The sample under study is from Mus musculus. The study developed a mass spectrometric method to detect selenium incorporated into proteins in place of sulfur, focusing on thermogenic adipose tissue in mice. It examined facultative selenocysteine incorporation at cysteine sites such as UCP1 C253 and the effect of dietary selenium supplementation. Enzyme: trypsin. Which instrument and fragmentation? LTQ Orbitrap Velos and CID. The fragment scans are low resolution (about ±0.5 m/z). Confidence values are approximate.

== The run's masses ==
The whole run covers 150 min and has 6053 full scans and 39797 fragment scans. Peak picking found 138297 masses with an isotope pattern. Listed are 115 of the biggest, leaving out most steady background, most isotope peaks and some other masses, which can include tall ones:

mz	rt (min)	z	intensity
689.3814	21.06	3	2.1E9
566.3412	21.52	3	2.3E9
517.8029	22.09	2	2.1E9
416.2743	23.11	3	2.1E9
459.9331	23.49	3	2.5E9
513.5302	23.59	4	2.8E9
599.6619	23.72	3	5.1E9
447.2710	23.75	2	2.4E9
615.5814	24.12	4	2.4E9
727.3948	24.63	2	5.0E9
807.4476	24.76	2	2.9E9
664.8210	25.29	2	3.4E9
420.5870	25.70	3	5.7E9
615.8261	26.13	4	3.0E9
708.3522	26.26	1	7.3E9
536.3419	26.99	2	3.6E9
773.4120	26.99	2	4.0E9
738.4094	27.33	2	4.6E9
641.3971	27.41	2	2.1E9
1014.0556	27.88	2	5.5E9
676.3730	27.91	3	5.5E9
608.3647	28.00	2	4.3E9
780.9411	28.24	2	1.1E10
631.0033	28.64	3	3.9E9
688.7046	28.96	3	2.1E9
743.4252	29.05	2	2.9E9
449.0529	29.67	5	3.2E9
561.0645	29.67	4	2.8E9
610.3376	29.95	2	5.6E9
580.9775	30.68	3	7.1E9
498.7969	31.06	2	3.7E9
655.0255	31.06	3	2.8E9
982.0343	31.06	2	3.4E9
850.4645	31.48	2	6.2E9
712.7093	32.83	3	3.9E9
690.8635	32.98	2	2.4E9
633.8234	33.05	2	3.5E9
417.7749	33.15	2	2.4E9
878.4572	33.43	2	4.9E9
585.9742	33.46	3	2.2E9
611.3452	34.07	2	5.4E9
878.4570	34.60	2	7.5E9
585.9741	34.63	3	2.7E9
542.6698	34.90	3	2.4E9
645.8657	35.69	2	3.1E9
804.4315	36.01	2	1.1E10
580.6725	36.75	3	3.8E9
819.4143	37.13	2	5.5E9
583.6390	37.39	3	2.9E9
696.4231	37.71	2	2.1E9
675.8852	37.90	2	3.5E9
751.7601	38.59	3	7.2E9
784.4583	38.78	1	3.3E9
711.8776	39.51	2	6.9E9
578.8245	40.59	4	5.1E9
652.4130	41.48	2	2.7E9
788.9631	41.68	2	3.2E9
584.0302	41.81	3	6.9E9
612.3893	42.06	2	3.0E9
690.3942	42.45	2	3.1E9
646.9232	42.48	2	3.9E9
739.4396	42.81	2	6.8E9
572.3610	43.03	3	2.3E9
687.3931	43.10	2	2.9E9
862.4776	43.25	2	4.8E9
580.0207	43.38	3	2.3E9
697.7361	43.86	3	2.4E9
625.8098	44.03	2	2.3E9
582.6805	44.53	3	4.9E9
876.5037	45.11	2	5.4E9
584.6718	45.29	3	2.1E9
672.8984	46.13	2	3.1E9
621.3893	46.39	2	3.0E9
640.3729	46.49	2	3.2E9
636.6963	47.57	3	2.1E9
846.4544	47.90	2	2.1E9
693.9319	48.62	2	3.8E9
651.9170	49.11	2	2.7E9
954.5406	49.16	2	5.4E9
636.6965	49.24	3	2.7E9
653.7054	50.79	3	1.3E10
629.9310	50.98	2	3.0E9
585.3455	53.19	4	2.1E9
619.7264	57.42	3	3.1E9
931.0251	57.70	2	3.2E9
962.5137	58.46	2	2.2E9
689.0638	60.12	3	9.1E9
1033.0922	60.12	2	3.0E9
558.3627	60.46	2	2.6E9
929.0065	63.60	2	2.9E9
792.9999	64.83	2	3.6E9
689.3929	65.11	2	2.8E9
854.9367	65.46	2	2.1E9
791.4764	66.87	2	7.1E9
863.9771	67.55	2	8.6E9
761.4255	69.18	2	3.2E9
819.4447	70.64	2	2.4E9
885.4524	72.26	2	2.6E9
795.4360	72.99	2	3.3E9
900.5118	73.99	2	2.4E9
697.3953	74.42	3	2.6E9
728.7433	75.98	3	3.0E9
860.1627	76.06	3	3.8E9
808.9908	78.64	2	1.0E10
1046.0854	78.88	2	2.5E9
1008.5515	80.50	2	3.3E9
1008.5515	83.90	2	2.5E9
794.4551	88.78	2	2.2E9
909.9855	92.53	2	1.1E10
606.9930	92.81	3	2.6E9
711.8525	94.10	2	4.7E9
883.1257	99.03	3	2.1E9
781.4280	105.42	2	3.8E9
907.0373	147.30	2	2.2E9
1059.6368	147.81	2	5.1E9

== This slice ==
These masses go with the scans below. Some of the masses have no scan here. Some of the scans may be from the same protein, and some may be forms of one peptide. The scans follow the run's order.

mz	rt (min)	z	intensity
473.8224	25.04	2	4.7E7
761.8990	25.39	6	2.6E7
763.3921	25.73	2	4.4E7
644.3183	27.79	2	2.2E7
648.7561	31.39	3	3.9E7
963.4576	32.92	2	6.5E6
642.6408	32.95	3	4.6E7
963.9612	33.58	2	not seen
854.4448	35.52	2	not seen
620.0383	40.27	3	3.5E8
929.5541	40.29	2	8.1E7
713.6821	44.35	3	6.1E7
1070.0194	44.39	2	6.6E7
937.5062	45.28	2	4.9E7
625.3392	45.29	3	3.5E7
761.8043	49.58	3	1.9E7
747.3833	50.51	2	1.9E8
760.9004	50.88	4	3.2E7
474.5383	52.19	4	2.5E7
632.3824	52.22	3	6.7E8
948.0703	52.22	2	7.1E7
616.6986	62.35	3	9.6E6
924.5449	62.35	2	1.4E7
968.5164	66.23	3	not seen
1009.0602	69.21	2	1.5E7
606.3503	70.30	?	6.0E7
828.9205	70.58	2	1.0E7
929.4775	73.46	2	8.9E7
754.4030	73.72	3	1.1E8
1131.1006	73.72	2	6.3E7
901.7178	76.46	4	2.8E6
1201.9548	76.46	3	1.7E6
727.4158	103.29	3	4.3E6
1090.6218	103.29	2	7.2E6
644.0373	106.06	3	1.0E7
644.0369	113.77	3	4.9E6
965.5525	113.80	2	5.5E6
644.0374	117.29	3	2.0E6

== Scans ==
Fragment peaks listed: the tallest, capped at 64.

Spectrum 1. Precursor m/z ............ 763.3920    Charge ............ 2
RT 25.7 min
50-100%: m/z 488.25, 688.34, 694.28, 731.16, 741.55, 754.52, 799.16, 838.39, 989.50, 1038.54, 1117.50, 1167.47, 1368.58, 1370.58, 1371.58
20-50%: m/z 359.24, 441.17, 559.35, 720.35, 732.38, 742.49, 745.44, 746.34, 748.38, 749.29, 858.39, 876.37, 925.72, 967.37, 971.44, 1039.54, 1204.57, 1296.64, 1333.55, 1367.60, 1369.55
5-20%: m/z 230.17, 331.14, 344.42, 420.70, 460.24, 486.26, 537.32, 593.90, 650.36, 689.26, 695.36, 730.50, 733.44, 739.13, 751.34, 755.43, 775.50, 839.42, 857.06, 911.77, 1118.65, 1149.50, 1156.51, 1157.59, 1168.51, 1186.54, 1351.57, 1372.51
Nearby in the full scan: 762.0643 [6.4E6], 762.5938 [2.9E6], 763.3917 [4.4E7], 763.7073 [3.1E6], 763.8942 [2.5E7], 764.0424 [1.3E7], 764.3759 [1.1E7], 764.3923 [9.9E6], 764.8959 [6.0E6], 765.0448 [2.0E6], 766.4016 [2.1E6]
Fragment ions: 537.32 -> y4 | 650.36 -> y5 | 751.34 -> y6 | 838.39 -> y7 | 967.37 -> y8 | 1038.54 -> y9 | 1167.47 -> y10 | 359.24 -> b1 | 488.25 -> b2 | 559.35 -> b3 | 688.34 -> b4 | 775.50 -> b5 | 876.37 -> b6 | 989.50 -> b7 | 1117.50 -> b8 | 1204.57 -> b9 | 1351.57 -> b10 | 1149.50 -> y10-18 | 858.39 -> b6-18 | 971.44 -> b7-18 | 1186.54 -> b9-18 | 1333.55 -> b10-18 | 331.14 -> a1 | 460.24 -> a2 | 754.52 -> p-18^2 | 689.26 -> b4+i | 839.42 -> y7+i | 1039.54 -> y9+i | 1118.65 -> b8+i | 1168.51 -> y10+i
Sequences that fit: {"(+229.16)-EEAESTLQSFR": "99%"}

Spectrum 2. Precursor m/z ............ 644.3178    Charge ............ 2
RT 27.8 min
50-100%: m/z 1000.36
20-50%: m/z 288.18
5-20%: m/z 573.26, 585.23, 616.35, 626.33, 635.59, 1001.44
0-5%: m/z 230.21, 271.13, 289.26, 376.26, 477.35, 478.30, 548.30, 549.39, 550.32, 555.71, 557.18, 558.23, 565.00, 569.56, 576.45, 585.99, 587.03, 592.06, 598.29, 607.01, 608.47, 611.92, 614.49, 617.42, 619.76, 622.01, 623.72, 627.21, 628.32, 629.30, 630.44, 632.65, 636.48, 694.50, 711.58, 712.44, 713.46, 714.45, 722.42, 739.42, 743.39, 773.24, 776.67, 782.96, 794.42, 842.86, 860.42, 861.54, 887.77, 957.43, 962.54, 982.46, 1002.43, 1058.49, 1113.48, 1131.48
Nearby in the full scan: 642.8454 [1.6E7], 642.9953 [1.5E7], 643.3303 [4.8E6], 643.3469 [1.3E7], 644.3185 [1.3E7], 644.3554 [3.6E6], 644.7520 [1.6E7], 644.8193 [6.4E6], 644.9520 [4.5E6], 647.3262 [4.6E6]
Fragment ions: 288.18 -> y2 | 722.42 -> b3 | 1000.36 -> b5 | 1113.48 -> b6 | 549.39 -> y4-17 | 635.59 -> p-18^2 | 550.32 -> y4-17+i | 1001.44 -> b5+i
Sequences that fit: {"(+229.16)-TYC(+125.05)YDLR": "70%"}

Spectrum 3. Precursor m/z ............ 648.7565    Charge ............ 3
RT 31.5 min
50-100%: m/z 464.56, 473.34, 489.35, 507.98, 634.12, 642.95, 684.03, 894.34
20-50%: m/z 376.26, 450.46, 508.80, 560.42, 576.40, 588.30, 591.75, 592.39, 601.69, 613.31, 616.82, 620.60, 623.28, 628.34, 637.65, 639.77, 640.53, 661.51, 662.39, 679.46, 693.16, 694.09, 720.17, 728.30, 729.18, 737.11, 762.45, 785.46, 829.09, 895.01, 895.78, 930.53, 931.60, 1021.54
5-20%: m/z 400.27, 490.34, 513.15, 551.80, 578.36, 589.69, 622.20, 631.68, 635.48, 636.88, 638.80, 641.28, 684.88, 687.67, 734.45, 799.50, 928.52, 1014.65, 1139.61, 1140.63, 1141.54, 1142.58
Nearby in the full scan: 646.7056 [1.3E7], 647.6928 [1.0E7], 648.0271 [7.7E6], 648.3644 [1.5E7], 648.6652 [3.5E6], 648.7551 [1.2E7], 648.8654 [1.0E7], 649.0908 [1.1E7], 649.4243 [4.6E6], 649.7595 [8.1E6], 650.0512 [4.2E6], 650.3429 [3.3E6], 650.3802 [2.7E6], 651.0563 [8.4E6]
Fragment ions: 376.26 -> y1 | 489.35 -> y2 | 560.42 -> y3 | 661.51 -> y4 | 762.45 -> y5 | 930.53 -> y7 | 679.46 -> y11^2 | 799.50 -> b3 | 400.27 -> b3^2 | 464.56 -> b4^2 | 1014.65 -> b5 | 507.98 -> b5^2 | 591.75 -> b7^2 | 693.16 -> b9^2 | 785.46 -> b11^2 | 490.34 -> y2+i
Sequences that fit: {"(+229.16)-K(+229.16)VLQSPATTALK(+229.16)": "99%"}

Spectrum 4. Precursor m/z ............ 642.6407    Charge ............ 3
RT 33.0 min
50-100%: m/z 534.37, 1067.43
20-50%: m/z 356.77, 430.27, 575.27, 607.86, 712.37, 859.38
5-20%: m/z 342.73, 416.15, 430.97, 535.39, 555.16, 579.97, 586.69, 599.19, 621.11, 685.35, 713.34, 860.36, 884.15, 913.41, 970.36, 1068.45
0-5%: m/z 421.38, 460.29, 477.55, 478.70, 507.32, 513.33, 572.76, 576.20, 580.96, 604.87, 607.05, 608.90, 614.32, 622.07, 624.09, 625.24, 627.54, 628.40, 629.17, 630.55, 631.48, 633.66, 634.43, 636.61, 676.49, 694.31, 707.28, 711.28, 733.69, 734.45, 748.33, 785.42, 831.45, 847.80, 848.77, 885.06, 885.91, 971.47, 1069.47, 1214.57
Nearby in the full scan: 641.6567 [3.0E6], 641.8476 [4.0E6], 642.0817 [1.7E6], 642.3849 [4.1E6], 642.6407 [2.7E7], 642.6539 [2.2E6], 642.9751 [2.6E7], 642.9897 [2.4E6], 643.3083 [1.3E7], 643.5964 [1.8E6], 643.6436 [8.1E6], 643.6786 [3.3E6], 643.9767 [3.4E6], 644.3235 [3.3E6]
Fragment ions: 513.33 -> y4 | 685.35 -> y6 | 913.41 -> y7 | 970.36 -> y8 | 1067.43 -> y9 | 534.37 -> y9^2 | 1214.57 -> y10 | 607.86 -> y10^2 | 676.49 -> y11^2 | 460.29 -> b2 | 575.27 -> b3 | 712.37 -> b4 | 356.77 -> b4^2 | 859.38 -> b5 | 430.27 -> b5^2 | 507.32 -> b7^2 | 707.28 -> b10^2 | 785.42 -> b11^2 | 694.31 -> b4-18 | 576.20 -> b3+i | 713.34 -> b4+i | 860.36 -> b5+i | 971.47 -> y8+i | 1068.45 -> y9+i
Sequences that fit: {"(+229.16)-TEDHFPGC(+125.05)GDRPQL": "99%"}

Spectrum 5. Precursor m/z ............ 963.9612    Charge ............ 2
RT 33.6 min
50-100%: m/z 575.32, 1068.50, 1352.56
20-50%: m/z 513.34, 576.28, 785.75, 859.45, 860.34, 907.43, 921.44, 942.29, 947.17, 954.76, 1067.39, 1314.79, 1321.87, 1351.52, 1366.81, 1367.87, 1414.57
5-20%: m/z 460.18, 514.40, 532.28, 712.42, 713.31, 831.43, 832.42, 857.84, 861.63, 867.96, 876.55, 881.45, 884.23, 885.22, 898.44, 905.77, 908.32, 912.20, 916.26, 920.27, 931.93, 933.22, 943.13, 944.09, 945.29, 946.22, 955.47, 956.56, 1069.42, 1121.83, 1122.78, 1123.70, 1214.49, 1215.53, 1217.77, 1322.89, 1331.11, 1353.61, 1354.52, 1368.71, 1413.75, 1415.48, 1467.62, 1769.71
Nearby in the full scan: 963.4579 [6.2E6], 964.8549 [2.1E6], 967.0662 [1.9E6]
Fragment ions: 513.34 -> y4 | 1067.39 -> y9 | 1214.49 -> y10 | 1351.52 -> y11 | 460.18 -> b2 | 575.32 -> b3 | 712.42 -> b4 | 859.45 -> b5 | 1413.75 -> b10 | 831.43 -> a5 | 954.76 -> p-18^2 | 514.40 -> y4+i | 576.28 -> b3+i | 713.31 -> b4+i
Sequences that fit: {"(+229.16)-TEDHFPGC(+125.05)GDRPQL at M+1": "90%", "(+229.16)-TEDHFPGC(+125.05)GDRPQ(+0.98)L": "5%"}
Deamidation and a 13C precursor both add about 1 Da.

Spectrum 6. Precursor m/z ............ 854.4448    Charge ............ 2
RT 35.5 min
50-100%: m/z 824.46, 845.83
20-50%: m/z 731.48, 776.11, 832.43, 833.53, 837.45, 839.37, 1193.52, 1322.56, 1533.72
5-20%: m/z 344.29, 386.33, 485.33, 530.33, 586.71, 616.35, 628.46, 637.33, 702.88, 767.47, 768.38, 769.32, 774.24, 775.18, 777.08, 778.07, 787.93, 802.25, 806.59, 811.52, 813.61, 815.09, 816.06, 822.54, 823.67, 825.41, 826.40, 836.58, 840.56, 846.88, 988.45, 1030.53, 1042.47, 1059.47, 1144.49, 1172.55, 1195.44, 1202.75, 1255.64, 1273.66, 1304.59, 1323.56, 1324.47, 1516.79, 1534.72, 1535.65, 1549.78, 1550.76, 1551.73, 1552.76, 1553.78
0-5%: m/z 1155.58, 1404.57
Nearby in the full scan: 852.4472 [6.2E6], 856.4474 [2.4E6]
Fragment ions: 1030.53 -> y8 | 1193.52 -> y9 | 1322.56 -> y10 | 386.33 -> b1 | 988.45 -> b5 | 1059.47 -> b6 | 1172.55 -> b7 | 1273.66 -> b8 | 637.33 -> b8^2 | 1404.57 -> b9 | 1533.72 -> b10 | 767.47 -> b10^2 | 1304.59 -> y10-18 | 824.46 -> b4-17 | 1042.47 -> b6-17 | 1155.58 -> b7-17 | 1255.64 -> b8-18 | 1516.79 -> b10-17 | 813.61 -> a4 | 845.83 -> p-18^2 | 825.41 -> b4-17+i | 1323.56 -> y10+i | 1534.72 -> b10+i
Sequences that fit: {"(+229.16)-REYYFAITMER": "99%"}

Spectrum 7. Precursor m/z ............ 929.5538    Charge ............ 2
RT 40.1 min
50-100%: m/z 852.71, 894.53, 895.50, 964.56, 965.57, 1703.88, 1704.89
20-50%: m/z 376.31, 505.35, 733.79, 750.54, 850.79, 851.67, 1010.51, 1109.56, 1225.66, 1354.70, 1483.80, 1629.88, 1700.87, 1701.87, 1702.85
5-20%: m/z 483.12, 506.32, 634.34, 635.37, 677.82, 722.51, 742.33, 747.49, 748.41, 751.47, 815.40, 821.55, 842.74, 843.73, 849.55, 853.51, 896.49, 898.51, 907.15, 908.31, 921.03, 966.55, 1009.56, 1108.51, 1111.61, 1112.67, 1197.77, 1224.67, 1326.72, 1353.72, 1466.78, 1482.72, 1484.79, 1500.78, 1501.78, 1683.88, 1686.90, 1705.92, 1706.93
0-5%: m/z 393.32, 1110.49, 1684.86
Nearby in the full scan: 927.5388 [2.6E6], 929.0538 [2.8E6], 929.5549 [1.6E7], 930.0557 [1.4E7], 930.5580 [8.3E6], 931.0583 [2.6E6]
Fragment ions: 376.31 -> y1 | 505.35 -> y2 | 634.34 -> y3 | 747.49 -> y4 | 894.53 -> y5 | 1009.56 -> y6 | 1108.51 -> y7 | 393.32 -> b1 | 750.54 -> b2 | 849.55 -> b3 | 964.56 -> b4 | 1111.61 -> b5 | 1224.67 -> b6 | 1353.72 -> b7 | 1482.72 -> b8 | 722.51 -> a2 | 821.55 -> a3 | 506.32 -> y2+i | 635.37 -> y3+i
Sequences that fit: {"(+229.16)-YK(+229.16)VDFIEEK(+229.16)": "99%"}

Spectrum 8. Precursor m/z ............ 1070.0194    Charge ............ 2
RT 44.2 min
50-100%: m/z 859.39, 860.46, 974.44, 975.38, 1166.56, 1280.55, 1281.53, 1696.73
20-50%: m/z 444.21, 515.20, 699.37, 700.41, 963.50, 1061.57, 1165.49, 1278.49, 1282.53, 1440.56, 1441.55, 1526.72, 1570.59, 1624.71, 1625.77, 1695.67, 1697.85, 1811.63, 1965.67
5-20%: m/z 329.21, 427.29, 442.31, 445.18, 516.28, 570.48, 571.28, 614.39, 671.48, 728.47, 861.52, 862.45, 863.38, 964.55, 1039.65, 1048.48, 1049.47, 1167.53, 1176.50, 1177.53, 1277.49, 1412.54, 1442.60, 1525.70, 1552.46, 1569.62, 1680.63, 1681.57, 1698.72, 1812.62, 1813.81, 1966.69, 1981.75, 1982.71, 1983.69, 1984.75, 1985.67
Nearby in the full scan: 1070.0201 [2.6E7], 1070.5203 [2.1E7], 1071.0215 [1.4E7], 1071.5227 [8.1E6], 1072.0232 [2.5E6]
Fragment ions: 444.21 -> y4 | 515.20 -> y5 | 614.39 -> y6 | 728.47 -> y7 | 859.39 -> y8 | 974.44 -> y9 | 1176.50 -> y11 | 1277.49 -> y12 | 1440.56 -> y13 | 1569.62 -> y14 | 329.21 -> b1 | 442.31 -> b2 | 570.48 -> b3 | 699.37 -> b4 | 862.45 -> b5 | 963.50 -> b6 | 1165.49 -> b8 | 1280.55 -> b9 | 1525.70 -> b11 | 1624.71 -> b12 | 1695.67 -> b13 | 1552.46 -> y14-17 | 1680.63 -> y15-17 | 671.48 -> a4 | 445.18 -> y4+i | 516.28 -> y5+i | 964.55 -> b6+i | 975.38 -> y9+i | 1681.57 -> y15-17+i
Sequences that fit: {"(+229.16)-VLQEYTSDDMNVAPGDR": "99%"}

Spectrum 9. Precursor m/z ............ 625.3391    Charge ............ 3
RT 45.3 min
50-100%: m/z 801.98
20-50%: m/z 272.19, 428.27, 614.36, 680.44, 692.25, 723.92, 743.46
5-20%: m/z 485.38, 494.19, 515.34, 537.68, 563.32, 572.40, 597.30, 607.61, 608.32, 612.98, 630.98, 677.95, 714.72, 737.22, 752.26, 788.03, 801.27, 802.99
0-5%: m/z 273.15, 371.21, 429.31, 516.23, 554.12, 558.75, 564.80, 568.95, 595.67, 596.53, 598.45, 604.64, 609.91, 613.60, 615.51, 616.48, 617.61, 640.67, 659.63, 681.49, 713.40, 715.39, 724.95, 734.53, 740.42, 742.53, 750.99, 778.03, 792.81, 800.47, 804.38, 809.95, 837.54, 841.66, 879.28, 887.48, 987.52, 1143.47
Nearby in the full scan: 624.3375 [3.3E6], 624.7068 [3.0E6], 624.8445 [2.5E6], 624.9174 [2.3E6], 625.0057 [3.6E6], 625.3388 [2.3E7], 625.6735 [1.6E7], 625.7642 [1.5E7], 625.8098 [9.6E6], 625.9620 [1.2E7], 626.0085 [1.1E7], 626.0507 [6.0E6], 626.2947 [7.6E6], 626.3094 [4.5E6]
Fragment ions: 272.19 -> y2 | 371.21 -> y3 | 428.27 -> y4 | 614.36 -> y6 | 713.40 -> y7 | 800.47 -> y8 | 887.48 -> y9 | 616.48 -> y12^2 | 987.52 -> b8 | 494.19 -> b8^2 | 630.98 -> b11^2 | 723.92 -> b13^2 | 801.98 -> b15^2 | 597.30 -> y6-17 | 485.38 -> b8-18^2 | 743.46 -> b14-18^2 | 515.34 -> y5 or b3 | 537.68 -> b9^2 or y10^2 | 680.44 -> y14^2 or b12^2 | 429.31 -> y4+i | 598.45 -> y6-17+i | 615.51 -> y6+i
Sequences that fit: {"(+229.16)-TSPAGGTWSSVVSGVPR": "99%"}

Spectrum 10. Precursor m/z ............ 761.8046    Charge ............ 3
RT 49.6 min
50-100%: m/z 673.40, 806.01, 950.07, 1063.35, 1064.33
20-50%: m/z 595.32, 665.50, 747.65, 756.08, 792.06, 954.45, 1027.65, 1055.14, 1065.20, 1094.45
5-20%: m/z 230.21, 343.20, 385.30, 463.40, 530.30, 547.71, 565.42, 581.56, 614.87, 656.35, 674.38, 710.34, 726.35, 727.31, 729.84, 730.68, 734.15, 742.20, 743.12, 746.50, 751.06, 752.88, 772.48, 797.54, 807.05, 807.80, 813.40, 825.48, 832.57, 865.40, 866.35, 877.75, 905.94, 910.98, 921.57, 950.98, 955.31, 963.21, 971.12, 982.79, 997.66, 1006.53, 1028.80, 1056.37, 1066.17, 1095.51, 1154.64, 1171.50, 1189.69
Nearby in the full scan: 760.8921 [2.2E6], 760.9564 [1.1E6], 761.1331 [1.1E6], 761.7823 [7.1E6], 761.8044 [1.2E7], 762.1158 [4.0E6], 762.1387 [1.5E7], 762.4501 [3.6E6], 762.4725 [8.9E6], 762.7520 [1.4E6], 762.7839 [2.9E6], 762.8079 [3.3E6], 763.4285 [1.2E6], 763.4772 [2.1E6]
Fragment ions: 463.40 -> y2 | 673.40 -> y4 | 772.48 -> y5 | 565.42 -> y6^2 | 614.87 -> y7^2 | 665.50 -> y8^2 | 729.84 -> y9^2 | 877.75 -> y12^2 | 905.94 -> y13^2 | 963.21 -> y14^2 | 530.30 -> b3 | 726.35 -> b5 | 825.48 -> b6 | 954.45 -> b7 | 1154.64 -> b9 | 806.01 -> b11^2 | 910.98 -> b13^2 | 756.08 -> p-18^3 | 674.38 -> y4+i | 727.31 -> b5+i | 955.31 -> b7+i
Sequences that fit: {"(+229.16)-ENGPVVETVK(+229.16)VPLSK(+229.16)": "99%"}

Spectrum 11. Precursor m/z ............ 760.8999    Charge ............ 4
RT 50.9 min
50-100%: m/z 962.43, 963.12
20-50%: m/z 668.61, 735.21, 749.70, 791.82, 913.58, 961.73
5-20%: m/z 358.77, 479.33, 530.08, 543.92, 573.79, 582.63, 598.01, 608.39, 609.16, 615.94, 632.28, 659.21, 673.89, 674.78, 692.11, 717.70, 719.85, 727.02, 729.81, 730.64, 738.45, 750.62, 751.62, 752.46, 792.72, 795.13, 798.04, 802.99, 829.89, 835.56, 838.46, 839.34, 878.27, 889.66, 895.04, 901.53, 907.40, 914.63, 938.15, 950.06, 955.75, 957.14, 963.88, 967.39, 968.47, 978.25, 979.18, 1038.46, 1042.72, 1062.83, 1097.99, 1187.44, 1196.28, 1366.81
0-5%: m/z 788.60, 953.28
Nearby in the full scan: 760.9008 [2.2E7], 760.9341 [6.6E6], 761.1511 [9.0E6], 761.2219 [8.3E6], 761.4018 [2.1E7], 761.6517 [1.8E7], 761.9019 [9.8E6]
Compared with scan 1, the neutral mass is about 1514.80 Da heavier. Shared peaks include that scan's y6, y7, y8 and y9.
Fragment ions: 751.62 -> y6 | 838.46 -> y7 | 967.39 -> y8 | 1038.46 -> y9 | 727.02 -> y12^2 | 913.58 -> y15^2 | 978.25 -> y16^2 | 1042.72 -> y17^2 | 895.04 -> y20^3 | 358.77 -> b2^2 | 543.92 -> b5^2 | 608.39 -> b6^2 | 673.89 -> b7^2 | 730.64 -> b8^2 | 795.13 -> b9^2 | 582.63 -> b10^3 | 668.61 -> b12^3 | 735.21 -> b14^3 | 1196.28 -> b16^2 | 798.04 -> b16^3 | 878.27 -> b18^3 | 632.28 -> y5-18 | 839.34 -> y7+i
Sequences that fit: {"(+229.16)-EK(+229.16)LQEEMLQ(+0.98)REEAESTLQSFR": "85%", "(+229.16)-EK(+229.16)LQEEMLQREEAESTLQ(+0.98)SFR": "10%"}
Positional isomers that this scan does not fully resolve.

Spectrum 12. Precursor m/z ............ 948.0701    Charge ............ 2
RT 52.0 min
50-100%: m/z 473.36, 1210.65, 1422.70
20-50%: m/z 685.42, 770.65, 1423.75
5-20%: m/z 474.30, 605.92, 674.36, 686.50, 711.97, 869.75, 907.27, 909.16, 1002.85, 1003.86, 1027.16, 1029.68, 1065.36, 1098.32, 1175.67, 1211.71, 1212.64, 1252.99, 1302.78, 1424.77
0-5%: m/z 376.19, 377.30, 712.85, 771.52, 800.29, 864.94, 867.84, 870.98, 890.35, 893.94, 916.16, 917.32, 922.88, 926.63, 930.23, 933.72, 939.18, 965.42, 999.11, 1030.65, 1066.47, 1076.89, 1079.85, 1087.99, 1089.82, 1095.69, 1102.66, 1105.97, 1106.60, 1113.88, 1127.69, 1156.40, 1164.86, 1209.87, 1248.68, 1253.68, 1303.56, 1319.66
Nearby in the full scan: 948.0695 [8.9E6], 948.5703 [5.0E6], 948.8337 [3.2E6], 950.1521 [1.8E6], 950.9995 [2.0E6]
Fragment ions: 376.19 -> y1 | 473.36 -> y2 | 685.42 -> y4 | 800.29 -> y5 | 377.30 -> b1 | 1095.69 -> b5 | 1210.65 -> b6 | 605.92 -> b6^2 | 1422.70 -> b8 | 711.97 -> b8^2 | 939.18 -> p-18^2 | 474.30 -> y2+i | 686.50 -> y4+i | 1211.71 -> b6+i | 1423.75 -> b8+i
Sequences that fit: {"(+229.16)-FLTFK(+229.16)DPDPK(+229.16)": "99%"}

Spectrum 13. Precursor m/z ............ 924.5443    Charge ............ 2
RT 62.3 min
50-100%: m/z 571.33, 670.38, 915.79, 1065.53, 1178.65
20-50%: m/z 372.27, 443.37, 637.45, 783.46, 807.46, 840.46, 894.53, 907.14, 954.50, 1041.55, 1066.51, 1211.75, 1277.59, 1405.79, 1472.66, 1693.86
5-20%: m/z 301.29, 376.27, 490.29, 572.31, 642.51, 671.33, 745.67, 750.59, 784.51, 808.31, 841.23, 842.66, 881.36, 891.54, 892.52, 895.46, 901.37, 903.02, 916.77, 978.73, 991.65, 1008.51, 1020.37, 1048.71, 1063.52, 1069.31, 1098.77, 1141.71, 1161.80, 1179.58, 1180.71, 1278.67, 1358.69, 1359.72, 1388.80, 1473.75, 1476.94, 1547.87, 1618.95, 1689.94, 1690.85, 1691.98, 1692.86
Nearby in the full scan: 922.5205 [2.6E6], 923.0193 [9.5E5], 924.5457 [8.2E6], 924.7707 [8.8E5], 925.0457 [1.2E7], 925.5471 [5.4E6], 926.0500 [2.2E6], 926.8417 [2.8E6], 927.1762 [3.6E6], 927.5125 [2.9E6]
Fragment ions: 376.27 -> y1 | 490.29 -> y2 | 637.45 -> y3 | 750.59 -> y4 | 807.46 -> y5 | 894.53 -> y6 | 1008.51 -> y7 | 1065.53 -> y8 | 1178.65 -> y9 | 1277.59 -> y10 | 1405.79 -> y11 | 1476.94 -> y12 | 1547.87 -> y13 | 301.29 -> b1 | 372.27 -> b2 | 443.37 -> b3 | 571.33 -> b4 | 670.38 -> b5 | 783.46 -> b6 | 840.46 -> b7 | 954.50 -> b8 | 1041.55 -> b9 | 1211.75 -> b11 | 1358.69 -> b12 | 1472.66 -> b13 | 1388.80 -> y11-17 | 915.79 -> p-18^2 | 572.31 -> b4+i | 671.33 -> b5+i | 784.51 -> b6+i | 808.31 -> y5+i | 895.46 -> y6+i | 1066.51 -> y8+i | 1179.58 -> y9+i | 1278.67 -> y10+i | 1359.72 -> b12+i | 1473.75 -> b13+i
Sequences that fit: {"(+229.16)-AAAQVLGNSGLFNK(+229.16)": "99%"}

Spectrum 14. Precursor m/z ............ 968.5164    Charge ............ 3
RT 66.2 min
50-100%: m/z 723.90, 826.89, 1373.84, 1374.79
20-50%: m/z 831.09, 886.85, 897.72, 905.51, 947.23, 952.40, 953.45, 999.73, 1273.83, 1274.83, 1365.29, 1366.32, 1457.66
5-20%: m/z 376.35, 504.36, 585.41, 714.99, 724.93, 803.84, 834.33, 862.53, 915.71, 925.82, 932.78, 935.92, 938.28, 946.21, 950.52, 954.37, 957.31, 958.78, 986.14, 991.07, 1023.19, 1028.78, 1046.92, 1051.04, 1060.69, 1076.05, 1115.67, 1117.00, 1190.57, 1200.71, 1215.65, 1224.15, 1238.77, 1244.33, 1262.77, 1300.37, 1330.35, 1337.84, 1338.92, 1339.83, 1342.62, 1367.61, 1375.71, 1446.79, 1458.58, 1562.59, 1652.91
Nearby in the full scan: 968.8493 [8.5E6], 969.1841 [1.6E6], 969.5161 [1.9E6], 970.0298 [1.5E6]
Fragment ions: 504.36 -> y4 | 905.51 -> y8 | 1262.77 -> y9 | 1446.79 -> y11 | 723.90 -> y11^2 | 831.09 -> y13^2 | 1117.00 -> y17^2 | 1224.15 -> y19^2 | 1273.83 -> y20^2 | 585.41 -> b3 | 1342.62 -> b9 | 1457.66 -> b10 | 1028.78 -> b14^2 | 1200.71 -> b17^2 | 1244.33 -> b18^2 | 1365.29 -> b20^2 | 991.07 -> b13-18^2 | 1458.58 -> b10+i
Sequences that fit: {"(+229.16)-QVQSLTC(+125.05)EVDALK(+229.16)GTNESLER": "99%"}

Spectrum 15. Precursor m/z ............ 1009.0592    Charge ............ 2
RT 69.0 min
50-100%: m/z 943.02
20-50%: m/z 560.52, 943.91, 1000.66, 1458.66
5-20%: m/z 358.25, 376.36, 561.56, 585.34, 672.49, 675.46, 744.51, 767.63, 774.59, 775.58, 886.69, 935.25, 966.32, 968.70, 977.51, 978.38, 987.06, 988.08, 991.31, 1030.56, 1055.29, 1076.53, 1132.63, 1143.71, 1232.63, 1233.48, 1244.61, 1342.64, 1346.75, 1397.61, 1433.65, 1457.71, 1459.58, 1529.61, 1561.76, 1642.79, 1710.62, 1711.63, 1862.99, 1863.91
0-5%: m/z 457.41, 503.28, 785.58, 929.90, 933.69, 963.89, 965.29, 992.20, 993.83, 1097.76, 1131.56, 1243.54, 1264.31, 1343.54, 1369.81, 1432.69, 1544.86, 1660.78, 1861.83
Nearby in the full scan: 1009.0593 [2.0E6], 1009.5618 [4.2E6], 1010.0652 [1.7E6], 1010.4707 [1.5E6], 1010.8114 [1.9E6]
Relative to scan 14, this peptide measures about 886.42 Da lighter. The peaks in common include scan 14's b3, b9 and b10. Shifted by that mass: that scan's y9 to 376.36 (y1 here), y11 to 560.52 (y3 here).
Fragment ions: 376.36 -> y1 | 560.52 -> y3 | 675.46 -> y4 | 774.59 -> y5 | 1131.56 -> y7 | 1232.63 -> y8 | 1432.69 -> y10 | 457.41 -> b2 | 585.34 -> b3 | 672.49 -> b4 | 785.58 -> b5 | 886.69 -> b6 | 1342.64 -> b9 | 1457.71 -> b10 | 1642.79 -> y12-17 | 767.63 -> b5-18 | 1097.76 -> b7-17 | 561.56 -> y3+i | 1343.54 -> b9+i
Sequences that fit: {"(+229.16)-QVQSLTC(+125.05)EVDALK(+229.16)": "99%"}

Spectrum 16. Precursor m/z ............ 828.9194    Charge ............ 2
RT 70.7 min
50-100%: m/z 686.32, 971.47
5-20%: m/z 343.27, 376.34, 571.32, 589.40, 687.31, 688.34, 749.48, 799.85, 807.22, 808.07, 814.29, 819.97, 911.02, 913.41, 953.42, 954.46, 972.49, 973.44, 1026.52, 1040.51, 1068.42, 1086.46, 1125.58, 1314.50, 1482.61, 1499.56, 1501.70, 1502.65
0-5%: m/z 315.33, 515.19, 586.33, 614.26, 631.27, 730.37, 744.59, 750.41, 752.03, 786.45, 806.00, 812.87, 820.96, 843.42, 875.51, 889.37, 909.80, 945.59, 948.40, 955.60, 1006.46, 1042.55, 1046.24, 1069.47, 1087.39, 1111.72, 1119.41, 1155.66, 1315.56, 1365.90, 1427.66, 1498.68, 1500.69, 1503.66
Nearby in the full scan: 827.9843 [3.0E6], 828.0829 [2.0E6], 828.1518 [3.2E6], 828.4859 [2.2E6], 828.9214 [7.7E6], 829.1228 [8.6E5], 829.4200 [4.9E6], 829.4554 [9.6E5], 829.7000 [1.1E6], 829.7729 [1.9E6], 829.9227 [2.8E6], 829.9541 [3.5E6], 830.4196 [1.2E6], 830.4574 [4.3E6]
Fragment ions: 631.27 -> y4 | 843.42 -> y6 | 971.47 -> y7 | 1086.46 -> y8 | 1314.50 -> y9 | 343.27 -> b1 | 571.32 -> b2 | 686.32 -> b3 | 814.29 -> b4 | 913.41 -> b5 | 1026.52 -> b6 | 1125.58 -> b7 | 1482.61 -> b9 | 515.19 -> y3-17 | 614.26 -> y4-17 | 953.42 -> y7-18 | 954.46 -> y7-17 | 1068.42 -> y8-18 | 315.33 -> a1 | 786.45 -> a4 | 819.97 -> p-18^2 | 687.31 -> b3+i | 955.60 -> y7-17+i | 972.49 -> y7+i | 1087.39 -> y8+i | 1315.56 -> y9+i
Sequences that fit: {"(+229.16)-IC(+125.05)N(+0.98)QVLVC(+125.05)ER": "99%"}

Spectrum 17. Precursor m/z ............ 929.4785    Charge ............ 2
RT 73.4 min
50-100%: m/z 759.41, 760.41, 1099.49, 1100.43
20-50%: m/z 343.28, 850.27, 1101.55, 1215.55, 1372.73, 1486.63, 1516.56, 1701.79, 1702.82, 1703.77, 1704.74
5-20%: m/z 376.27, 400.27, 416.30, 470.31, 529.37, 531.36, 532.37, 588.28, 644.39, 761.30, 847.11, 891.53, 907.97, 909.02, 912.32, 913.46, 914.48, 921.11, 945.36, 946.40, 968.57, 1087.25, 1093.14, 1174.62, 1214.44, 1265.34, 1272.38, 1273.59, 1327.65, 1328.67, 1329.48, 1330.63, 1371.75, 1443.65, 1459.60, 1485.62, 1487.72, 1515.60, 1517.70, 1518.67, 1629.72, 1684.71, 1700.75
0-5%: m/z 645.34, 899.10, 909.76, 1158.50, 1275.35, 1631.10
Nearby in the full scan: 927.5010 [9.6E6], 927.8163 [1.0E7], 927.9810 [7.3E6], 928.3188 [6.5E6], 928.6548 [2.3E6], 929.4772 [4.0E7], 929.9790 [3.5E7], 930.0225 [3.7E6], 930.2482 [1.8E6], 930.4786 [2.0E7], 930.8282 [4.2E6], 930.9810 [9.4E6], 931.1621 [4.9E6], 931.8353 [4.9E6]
Fragment ions: 913.46 -> y7 | 1099.49 -> y9 | 1214.44 -> y10 | 1327.65 -> y11 | 1515.60 -> y13 | 343.28 -> b1 | 400.27 -> b2 | 531.36 -> b3 | 644.39 -> b4 | 759.41 -> b5 | 945.36 -> b7 | 1371.75 -> b10 | 1485.62 -> b11 | 470.31 -> y4-17 | 645.34 -> b4+i
Sequences that fit: {"(+229.16)-IGMIDGEC(+125.05)VVNPTR": "99%"}

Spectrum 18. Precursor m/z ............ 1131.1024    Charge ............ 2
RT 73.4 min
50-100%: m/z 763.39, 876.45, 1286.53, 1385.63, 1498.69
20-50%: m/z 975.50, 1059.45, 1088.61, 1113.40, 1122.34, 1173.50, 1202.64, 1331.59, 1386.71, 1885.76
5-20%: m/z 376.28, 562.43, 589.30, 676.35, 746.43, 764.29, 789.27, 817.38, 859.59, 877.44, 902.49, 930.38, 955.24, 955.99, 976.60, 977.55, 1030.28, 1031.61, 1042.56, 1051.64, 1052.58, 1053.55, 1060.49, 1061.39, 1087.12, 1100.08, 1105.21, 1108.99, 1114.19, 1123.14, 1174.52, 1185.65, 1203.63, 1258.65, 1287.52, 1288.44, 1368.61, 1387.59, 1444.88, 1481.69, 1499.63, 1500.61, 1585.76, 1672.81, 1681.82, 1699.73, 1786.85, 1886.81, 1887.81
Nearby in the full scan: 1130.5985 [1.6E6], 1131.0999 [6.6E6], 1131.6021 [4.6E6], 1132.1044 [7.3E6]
Fragment ions: 376.28 -> y1 | 562.43 -> y3 | 676.35 -> y4 | 763.39 -> y5 | 876.45 -> y6 | 975.50 -> y7 | 1088.61 -> y8 | 1202.64 -> y9 | 1331.59 -> y10 | 1444.88 -> y11 | 1672.81 -> y12 | 1786.85 -> y13 | 589.30 -> b4 | 817.38 -> b5 | 930.38 -> b6 | 1059.45 -> b7 | 1173.50 -> b8 | 1286.53 -> b9 | 1385.63 -> b10 | 1498.69 -> b11 | 1585.76 -> b12 | 1699.73 -> b13 | 1885.76 -> b15 | 746.43 -> y5-17 | 859.59 -> y6-17 | 1185.65 -> y9-17 | 1042.56 -> b7-17 | 1368.61 -> b10-17 | 1481.69 -> b11-17 | 1681.82 -> b13-18 | 789.27 -> a5 | 902.49 -> a6 | 1122.34 -> p-18^2 | 764.29 -> y5+i | 877.44 -> y6+i | 976.60 -> y7+i | 1060.49 -> b7+i | 1174.52 -> b8+i | 1203.63 -> y9+i | 1287.52 -> b9+i | 1386.71 -> b10+i | 1499.63 -> b11+i | 1886.81 -> b15+i
Sequences that fit: {"(+229.16)-SGTNC(+125.05)LENLVISNGEK(+229.16)": "99%"}

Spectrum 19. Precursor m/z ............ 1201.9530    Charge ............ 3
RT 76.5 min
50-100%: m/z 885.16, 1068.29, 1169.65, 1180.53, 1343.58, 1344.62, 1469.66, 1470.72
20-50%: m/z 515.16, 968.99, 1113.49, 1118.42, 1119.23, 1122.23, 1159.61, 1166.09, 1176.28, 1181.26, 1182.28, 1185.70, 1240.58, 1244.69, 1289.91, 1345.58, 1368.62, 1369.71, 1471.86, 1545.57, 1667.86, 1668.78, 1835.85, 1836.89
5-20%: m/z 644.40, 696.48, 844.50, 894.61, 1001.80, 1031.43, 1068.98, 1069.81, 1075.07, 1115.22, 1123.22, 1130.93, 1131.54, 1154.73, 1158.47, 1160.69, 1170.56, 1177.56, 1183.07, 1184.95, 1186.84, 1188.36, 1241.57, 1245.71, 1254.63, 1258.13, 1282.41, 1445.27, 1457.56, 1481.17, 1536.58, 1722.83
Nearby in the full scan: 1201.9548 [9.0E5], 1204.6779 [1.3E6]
Fragment ions: 515.16 -> y4 | 1159.61 -> y10 | 1343.58 -> y12 | 885.16 -> y16^2 | 968.99 -> y18^2 | 1068.29 -> y20^2 | 1118.42 -> y21^2 | 1289.91 -> y24^2 | 696.48 -> b4 | 1240.58 -> b10 | 1469.66 -> b12 | 1667.86 -> b14 | 1835.85 -> b16 | 1031.43 -> b18^2 | 1130.93 -> b20^2 | 1481.17 -> b27^2 | 1545.57 -> b28^2 | 1122.23 -> b20-18^2 | 1368.62 -> b11 or y26^2 | 1160.69 -> y10+i | 1241.57 -> b10+i | 1344.62 -> y12+i | 1470.72 -> b12+i
Sequences that fit: {"(+229.16)-QQPIGDASTLQTPTPAPQSIPSDSLSLEPENR": "90%"}

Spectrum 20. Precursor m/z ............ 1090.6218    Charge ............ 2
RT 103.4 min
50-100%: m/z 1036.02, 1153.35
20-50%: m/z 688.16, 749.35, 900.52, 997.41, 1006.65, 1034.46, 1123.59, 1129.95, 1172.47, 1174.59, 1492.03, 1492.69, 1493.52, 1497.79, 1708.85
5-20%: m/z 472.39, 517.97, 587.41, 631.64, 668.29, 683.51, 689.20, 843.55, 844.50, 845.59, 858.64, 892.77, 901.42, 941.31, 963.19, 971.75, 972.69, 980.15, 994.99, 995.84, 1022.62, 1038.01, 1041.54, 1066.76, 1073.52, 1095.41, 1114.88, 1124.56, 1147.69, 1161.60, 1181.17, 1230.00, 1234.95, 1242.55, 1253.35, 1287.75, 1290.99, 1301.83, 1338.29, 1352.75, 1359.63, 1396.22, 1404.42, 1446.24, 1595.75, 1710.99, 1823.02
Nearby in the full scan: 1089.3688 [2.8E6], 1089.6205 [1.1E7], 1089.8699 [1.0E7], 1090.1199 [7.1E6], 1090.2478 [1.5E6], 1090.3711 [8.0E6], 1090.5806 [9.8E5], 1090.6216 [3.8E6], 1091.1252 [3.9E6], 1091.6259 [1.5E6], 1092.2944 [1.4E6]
Fragment ions: 668.29 -> y3 | 1073.52 -> y6 | 1174.59 -> y7 | 1287.75 -> y8 | 1497.79 -> y10 | 749.35 -> y10^2 | 1708.85 -> y12 | 472.39 -> b2 | 683.51 -> b4 | 1006.65 -> b7
Sequences that fit: {"(+229.16)-ELPNPLLTYELYEK(+229.16)": "90%"}

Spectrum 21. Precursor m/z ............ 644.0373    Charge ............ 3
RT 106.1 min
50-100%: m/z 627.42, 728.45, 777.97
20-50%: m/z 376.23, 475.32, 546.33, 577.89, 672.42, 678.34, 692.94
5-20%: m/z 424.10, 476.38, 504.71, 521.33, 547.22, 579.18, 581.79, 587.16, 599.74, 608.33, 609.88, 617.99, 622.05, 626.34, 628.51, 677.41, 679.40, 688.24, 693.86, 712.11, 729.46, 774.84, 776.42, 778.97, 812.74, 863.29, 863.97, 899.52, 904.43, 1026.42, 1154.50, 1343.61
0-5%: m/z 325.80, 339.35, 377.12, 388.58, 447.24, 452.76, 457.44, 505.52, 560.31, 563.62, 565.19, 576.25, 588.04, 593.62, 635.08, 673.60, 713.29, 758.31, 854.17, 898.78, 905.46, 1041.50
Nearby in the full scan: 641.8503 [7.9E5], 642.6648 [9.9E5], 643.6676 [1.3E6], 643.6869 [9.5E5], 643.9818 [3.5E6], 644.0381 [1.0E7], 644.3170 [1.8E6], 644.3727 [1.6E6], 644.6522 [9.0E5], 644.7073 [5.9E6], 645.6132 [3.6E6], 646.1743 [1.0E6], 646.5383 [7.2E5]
Fragment ions: 376.23 -> y1 | 475.32 -> y2 | 546.33 -> y3 | 677.41 -> y4 | 339.35 -> y4^2 | 776.42 -> y5 | 672.42 -> b3 | 1041.50 -> b7 | 521.33 -> b7^2 | 1154.50 -> b8 | 577.89 -> b8^2 | 627.42 -> b9^2 | 692.94 -> b10^2 | 728.45 -> b11^2 | 777.97 -> b12^2 | 377.12 -> y1+i | 476.38 -> y2+i | 547.22 -> y3+i | 673.60 -> b3+i
Sequences that fit: {"(+229.16)-C(+125.05)DVIAQGIVMAVK(+229.16)": "99%"}

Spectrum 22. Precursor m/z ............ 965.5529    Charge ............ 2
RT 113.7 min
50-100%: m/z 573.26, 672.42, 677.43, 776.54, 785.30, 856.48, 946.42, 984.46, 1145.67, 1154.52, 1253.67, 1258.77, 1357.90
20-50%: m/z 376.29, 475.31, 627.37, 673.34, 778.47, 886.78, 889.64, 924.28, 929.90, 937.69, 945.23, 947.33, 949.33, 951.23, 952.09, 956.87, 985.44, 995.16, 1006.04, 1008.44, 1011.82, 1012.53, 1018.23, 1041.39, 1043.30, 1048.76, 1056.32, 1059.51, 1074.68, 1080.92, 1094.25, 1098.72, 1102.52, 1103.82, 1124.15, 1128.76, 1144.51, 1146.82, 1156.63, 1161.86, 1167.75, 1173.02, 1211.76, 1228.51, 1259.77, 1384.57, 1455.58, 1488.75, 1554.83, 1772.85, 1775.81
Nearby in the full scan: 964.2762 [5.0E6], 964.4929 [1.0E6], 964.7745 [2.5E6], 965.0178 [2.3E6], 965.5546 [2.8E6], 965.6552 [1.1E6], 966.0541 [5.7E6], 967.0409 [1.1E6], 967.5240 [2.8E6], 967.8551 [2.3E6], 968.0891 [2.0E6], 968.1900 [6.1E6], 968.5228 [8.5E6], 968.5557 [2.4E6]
Same neutral mass as scan 21, in a different charge state, but 8 min later. The peaks in common include scan 21's b3, b7, b8, y1, y2, y4 and y5.
Fragment ions: 376.29 -> y1 | 475.31 -> y2 | 677.43 -> y4 | 776.54 -> y5 | 889.64 -> y6 | 946.42 -> y7 | 1074.68 -> y8 | 1145.67 -> y9 | 1258.77 -> y10 | 1357.90 -> y11 | 573.26 -> b2 | 672.42 -> b3 | 785.30 -> b4 | 856.48 -> b5 | 984.46 -> b6 | 1041.39 -> b7 | 1154.52 -> b8 | 1253.67 -> b9 | 1384.57 -> b10 | 1554.83 -> b12 | 1128.76 -> y9-17 | 956.87 -> p-18^2 | 673.34 -> b3+i | 947.33 -> y7+i | 985.44 -> b6+i | 1146.82 -> y9+i | 1259.77 -> y10+i
Sequences that fit: {"(+229.16)-C(+125.05)DVIAQGIVMAVK(+229.16)": "99%"}

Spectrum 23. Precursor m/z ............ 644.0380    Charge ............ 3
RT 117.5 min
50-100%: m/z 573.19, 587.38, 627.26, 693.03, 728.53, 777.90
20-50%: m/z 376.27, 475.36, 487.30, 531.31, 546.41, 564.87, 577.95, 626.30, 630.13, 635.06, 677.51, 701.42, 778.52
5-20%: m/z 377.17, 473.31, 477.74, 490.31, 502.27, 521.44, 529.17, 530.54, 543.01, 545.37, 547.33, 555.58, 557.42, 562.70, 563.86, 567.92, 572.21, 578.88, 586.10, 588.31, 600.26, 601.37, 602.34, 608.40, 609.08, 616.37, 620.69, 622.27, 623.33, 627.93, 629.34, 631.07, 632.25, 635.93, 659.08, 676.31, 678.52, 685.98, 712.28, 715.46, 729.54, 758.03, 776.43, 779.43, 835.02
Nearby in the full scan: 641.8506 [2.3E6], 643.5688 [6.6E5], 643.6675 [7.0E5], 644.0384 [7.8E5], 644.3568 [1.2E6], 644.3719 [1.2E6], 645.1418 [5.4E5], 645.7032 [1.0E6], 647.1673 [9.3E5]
Same neutral mass as scan 22, at another charge, but 4 min later. The peaks in common include scan 22's y1, y2, y4 and y5.
Fragment ions: 376.27 -> y1 | 475.36 -> y2 | 546.41 -> y3 | 677.51 -> y4 | 776.43 -> y5 | 630.13 -> y10^2 | 521.44 -> b7^2 | 577.95 -> b8^2 | 627.26 -> b9^2 | 693.03 -> b10^2 | 728.53 -> b11^2 | 777.90 -> b12^2 | 573.19 -> b2 or y9^2 | 377.17 -> y1+i | 547.33 -> y3+i | 678.52 -> y4+i
Sequences that fit: {"(+229.16)-C(+125.05)DVIAQGIVMAVK(+229.16)": "99%"}

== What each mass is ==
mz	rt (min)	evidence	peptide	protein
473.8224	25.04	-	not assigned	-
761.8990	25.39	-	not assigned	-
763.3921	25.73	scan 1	(+229.16)-EEAESTLQSFR	Vim
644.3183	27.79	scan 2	(+229.16)-TYC(+125.05)YDLR (uncertain)	Mtch2, if the peptide is right
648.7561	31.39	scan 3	(+229.16)-K(+229.16)VLQSPATTALK(+229.16)	Pnpt1
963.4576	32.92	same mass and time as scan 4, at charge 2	(+229.16)-TEDHFPGC(+125.05)GDRPQL	Bloc1s4
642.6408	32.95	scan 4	(+229.16)-TEDHFPGC(+125.05)GDRPQL	Bloc1s4
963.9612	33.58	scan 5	(+229.16)-TEDHFPGC(+125.05)GDRPQL at M+1	Bloc1s4
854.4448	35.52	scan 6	(+229.16)-REYYFAITMER	Sucla2
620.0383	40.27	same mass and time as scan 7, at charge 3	(+229.16)-YK(+229.16)VDFIEEK(+229.16)	Mrpl39
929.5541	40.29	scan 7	(+229.16)-YK(+229.16)VDFIEEK(+229.16)	Mrpl39
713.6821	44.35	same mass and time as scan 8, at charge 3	(+229.16)-VLQEYTSDDMNVAPGDR	Arfgef2
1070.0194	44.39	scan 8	(+229.16)-VLQEYTSDDMNVAPGDR	Arfgef2
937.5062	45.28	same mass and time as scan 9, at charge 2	(+229.16)-TSPAGGTWSSVVSGVPR	Atxn2
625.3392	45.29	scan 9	(+229.16)-TSPAGGTWSSVVSGVPR	Atxn2
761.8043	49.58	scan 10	(+229.16)-ENGPVVETVK(+229.16)VPLSK(+229.16)	Pnpt1
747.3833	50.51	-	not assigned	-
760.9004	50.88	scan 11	(+229.16)-EK(+229.16)LQEEMLQ(+0.98)REEAESTLQSFR (site uncertain)	Vim
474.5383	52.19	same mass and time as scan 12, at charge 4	(+229.16)-FLTFK(+229.16)DPDPK(+229.16)	Mrpl39
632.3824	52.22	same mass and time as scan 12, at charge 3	(+229.16)-FLTFK(+229.16)DPDPK(+229.16)	Mrpl39
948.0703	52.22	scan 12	(+229.16)-FLTFK(+229.16)DPDPK(+229.16)	Mrpl39
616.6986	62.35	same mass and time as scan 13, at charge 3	(+229.16)-AAAQVLGNSGLFNK(+229.16)	Sucla2
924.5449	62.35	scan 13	(+229.16)-AAAQVLGNSGLFNK(+229.16)	Sucla2
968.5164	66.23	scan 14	(+229.16)-QVQSLTC(+125.05)EVDALK(+229.16)GTNESLER	Vim
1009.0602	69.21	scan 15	(+229.16)-QVQSLTC(+125.05)EVDALK(+229.16)	Vim
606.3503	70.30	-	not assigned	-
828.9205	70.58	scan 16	(+229.16)-IC(+125.05)N(+0.98)QVLVC(+125.05)ER	Sucla2
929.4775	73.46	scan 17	(+229.16)-IGMIDGEC(+125.05)VVNPTR	Pnpt1
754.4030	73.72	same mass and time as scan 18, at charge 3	(+229.16)-SGTNC(+125.05)LENLVISNGEK(+229.16)	Arfgef2
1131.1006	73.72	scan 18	(+229.16)-SGTNC(+125.05)LENLVISNGEK(+229.16)	Arfgef2
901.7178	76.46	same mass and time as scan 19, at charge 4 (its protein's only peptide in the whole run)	(+229.16)-QQPIGDASTLQTPTPAPQSIPSDSLSLEPENR	Ten1 (rests on one peptide)
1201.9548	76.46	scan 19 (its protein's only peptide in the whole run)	(+229.16)-QQPIGDASTLQTPTPAPQSIPSDSLSLEPENR	Ten1 (rests on one peptide)
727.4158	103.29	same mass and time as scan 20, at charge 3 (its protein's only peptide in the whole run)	(+229.16)-ELPNPLLTYELYEK(+229.16)	Arhgap31 (rests on one peptide)
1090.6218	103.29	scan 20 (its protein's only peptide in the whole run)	(+229.16)-ELPNPLLTYELYEK(+229.16)	Arhgap31 (rests on one peptide)
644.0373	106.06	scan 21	(+229.16)-C(+125.05)DVIAQGIVMAVK(+229.16)	Sucla2
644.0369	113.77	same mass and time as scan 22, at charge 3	(+229.16)-C(+125.05)DVIAQGIVMAVK(+229.16)	Sucla2
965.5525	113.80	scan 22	(+229.16)-C(+125.05)DVIAQGIVMAVK(+229.16)	Sucla2
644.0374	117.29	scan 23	(+229.16)-C(+125.05)DVIAQGIVMAVK(+229.16)	Sucla2

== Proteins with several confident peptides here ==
- Scans 1, 11, 14 and 15: 4 peptides of Vimentin (Vim, P20152). These scans cover residues 187-207 and 322-342 of its 466 residues.
- Scans 3, 10 and 17: 3 peptides of Polyribonucleotide nucleotidyltransferase 1, mitochondrial (Pnpt1, Q8K1R3). These scans cover residues 193-206, 602-616 and 750-761 of its 783 residues.
- Scans 6, 13, 16, 21, 22 and 23: 4 peptides of Succinate--CoA ligase [ADP-forming] subunit beta, mitochondrial (Sucla2, Q9Z2I9). These scans cover residues 27-40, 151-160, 165-175 and 384-396 of its 463 residues.
- Scans 7 and 12: 2 peptides of Large ribosomal subunit protein mL39 (Mrpl39, Q9JKF7). These scans cover residues 124-133 and 232-240 of its 336 residues.
- Scans 8 and 18: 2 peptides of Brefeldin A-inhibited guanine nucleotide-exchange protein 2 (Arfgef2, A2A5R2). These scans cover residues 1314-1330 and 1453-1468 of its 1792 residues.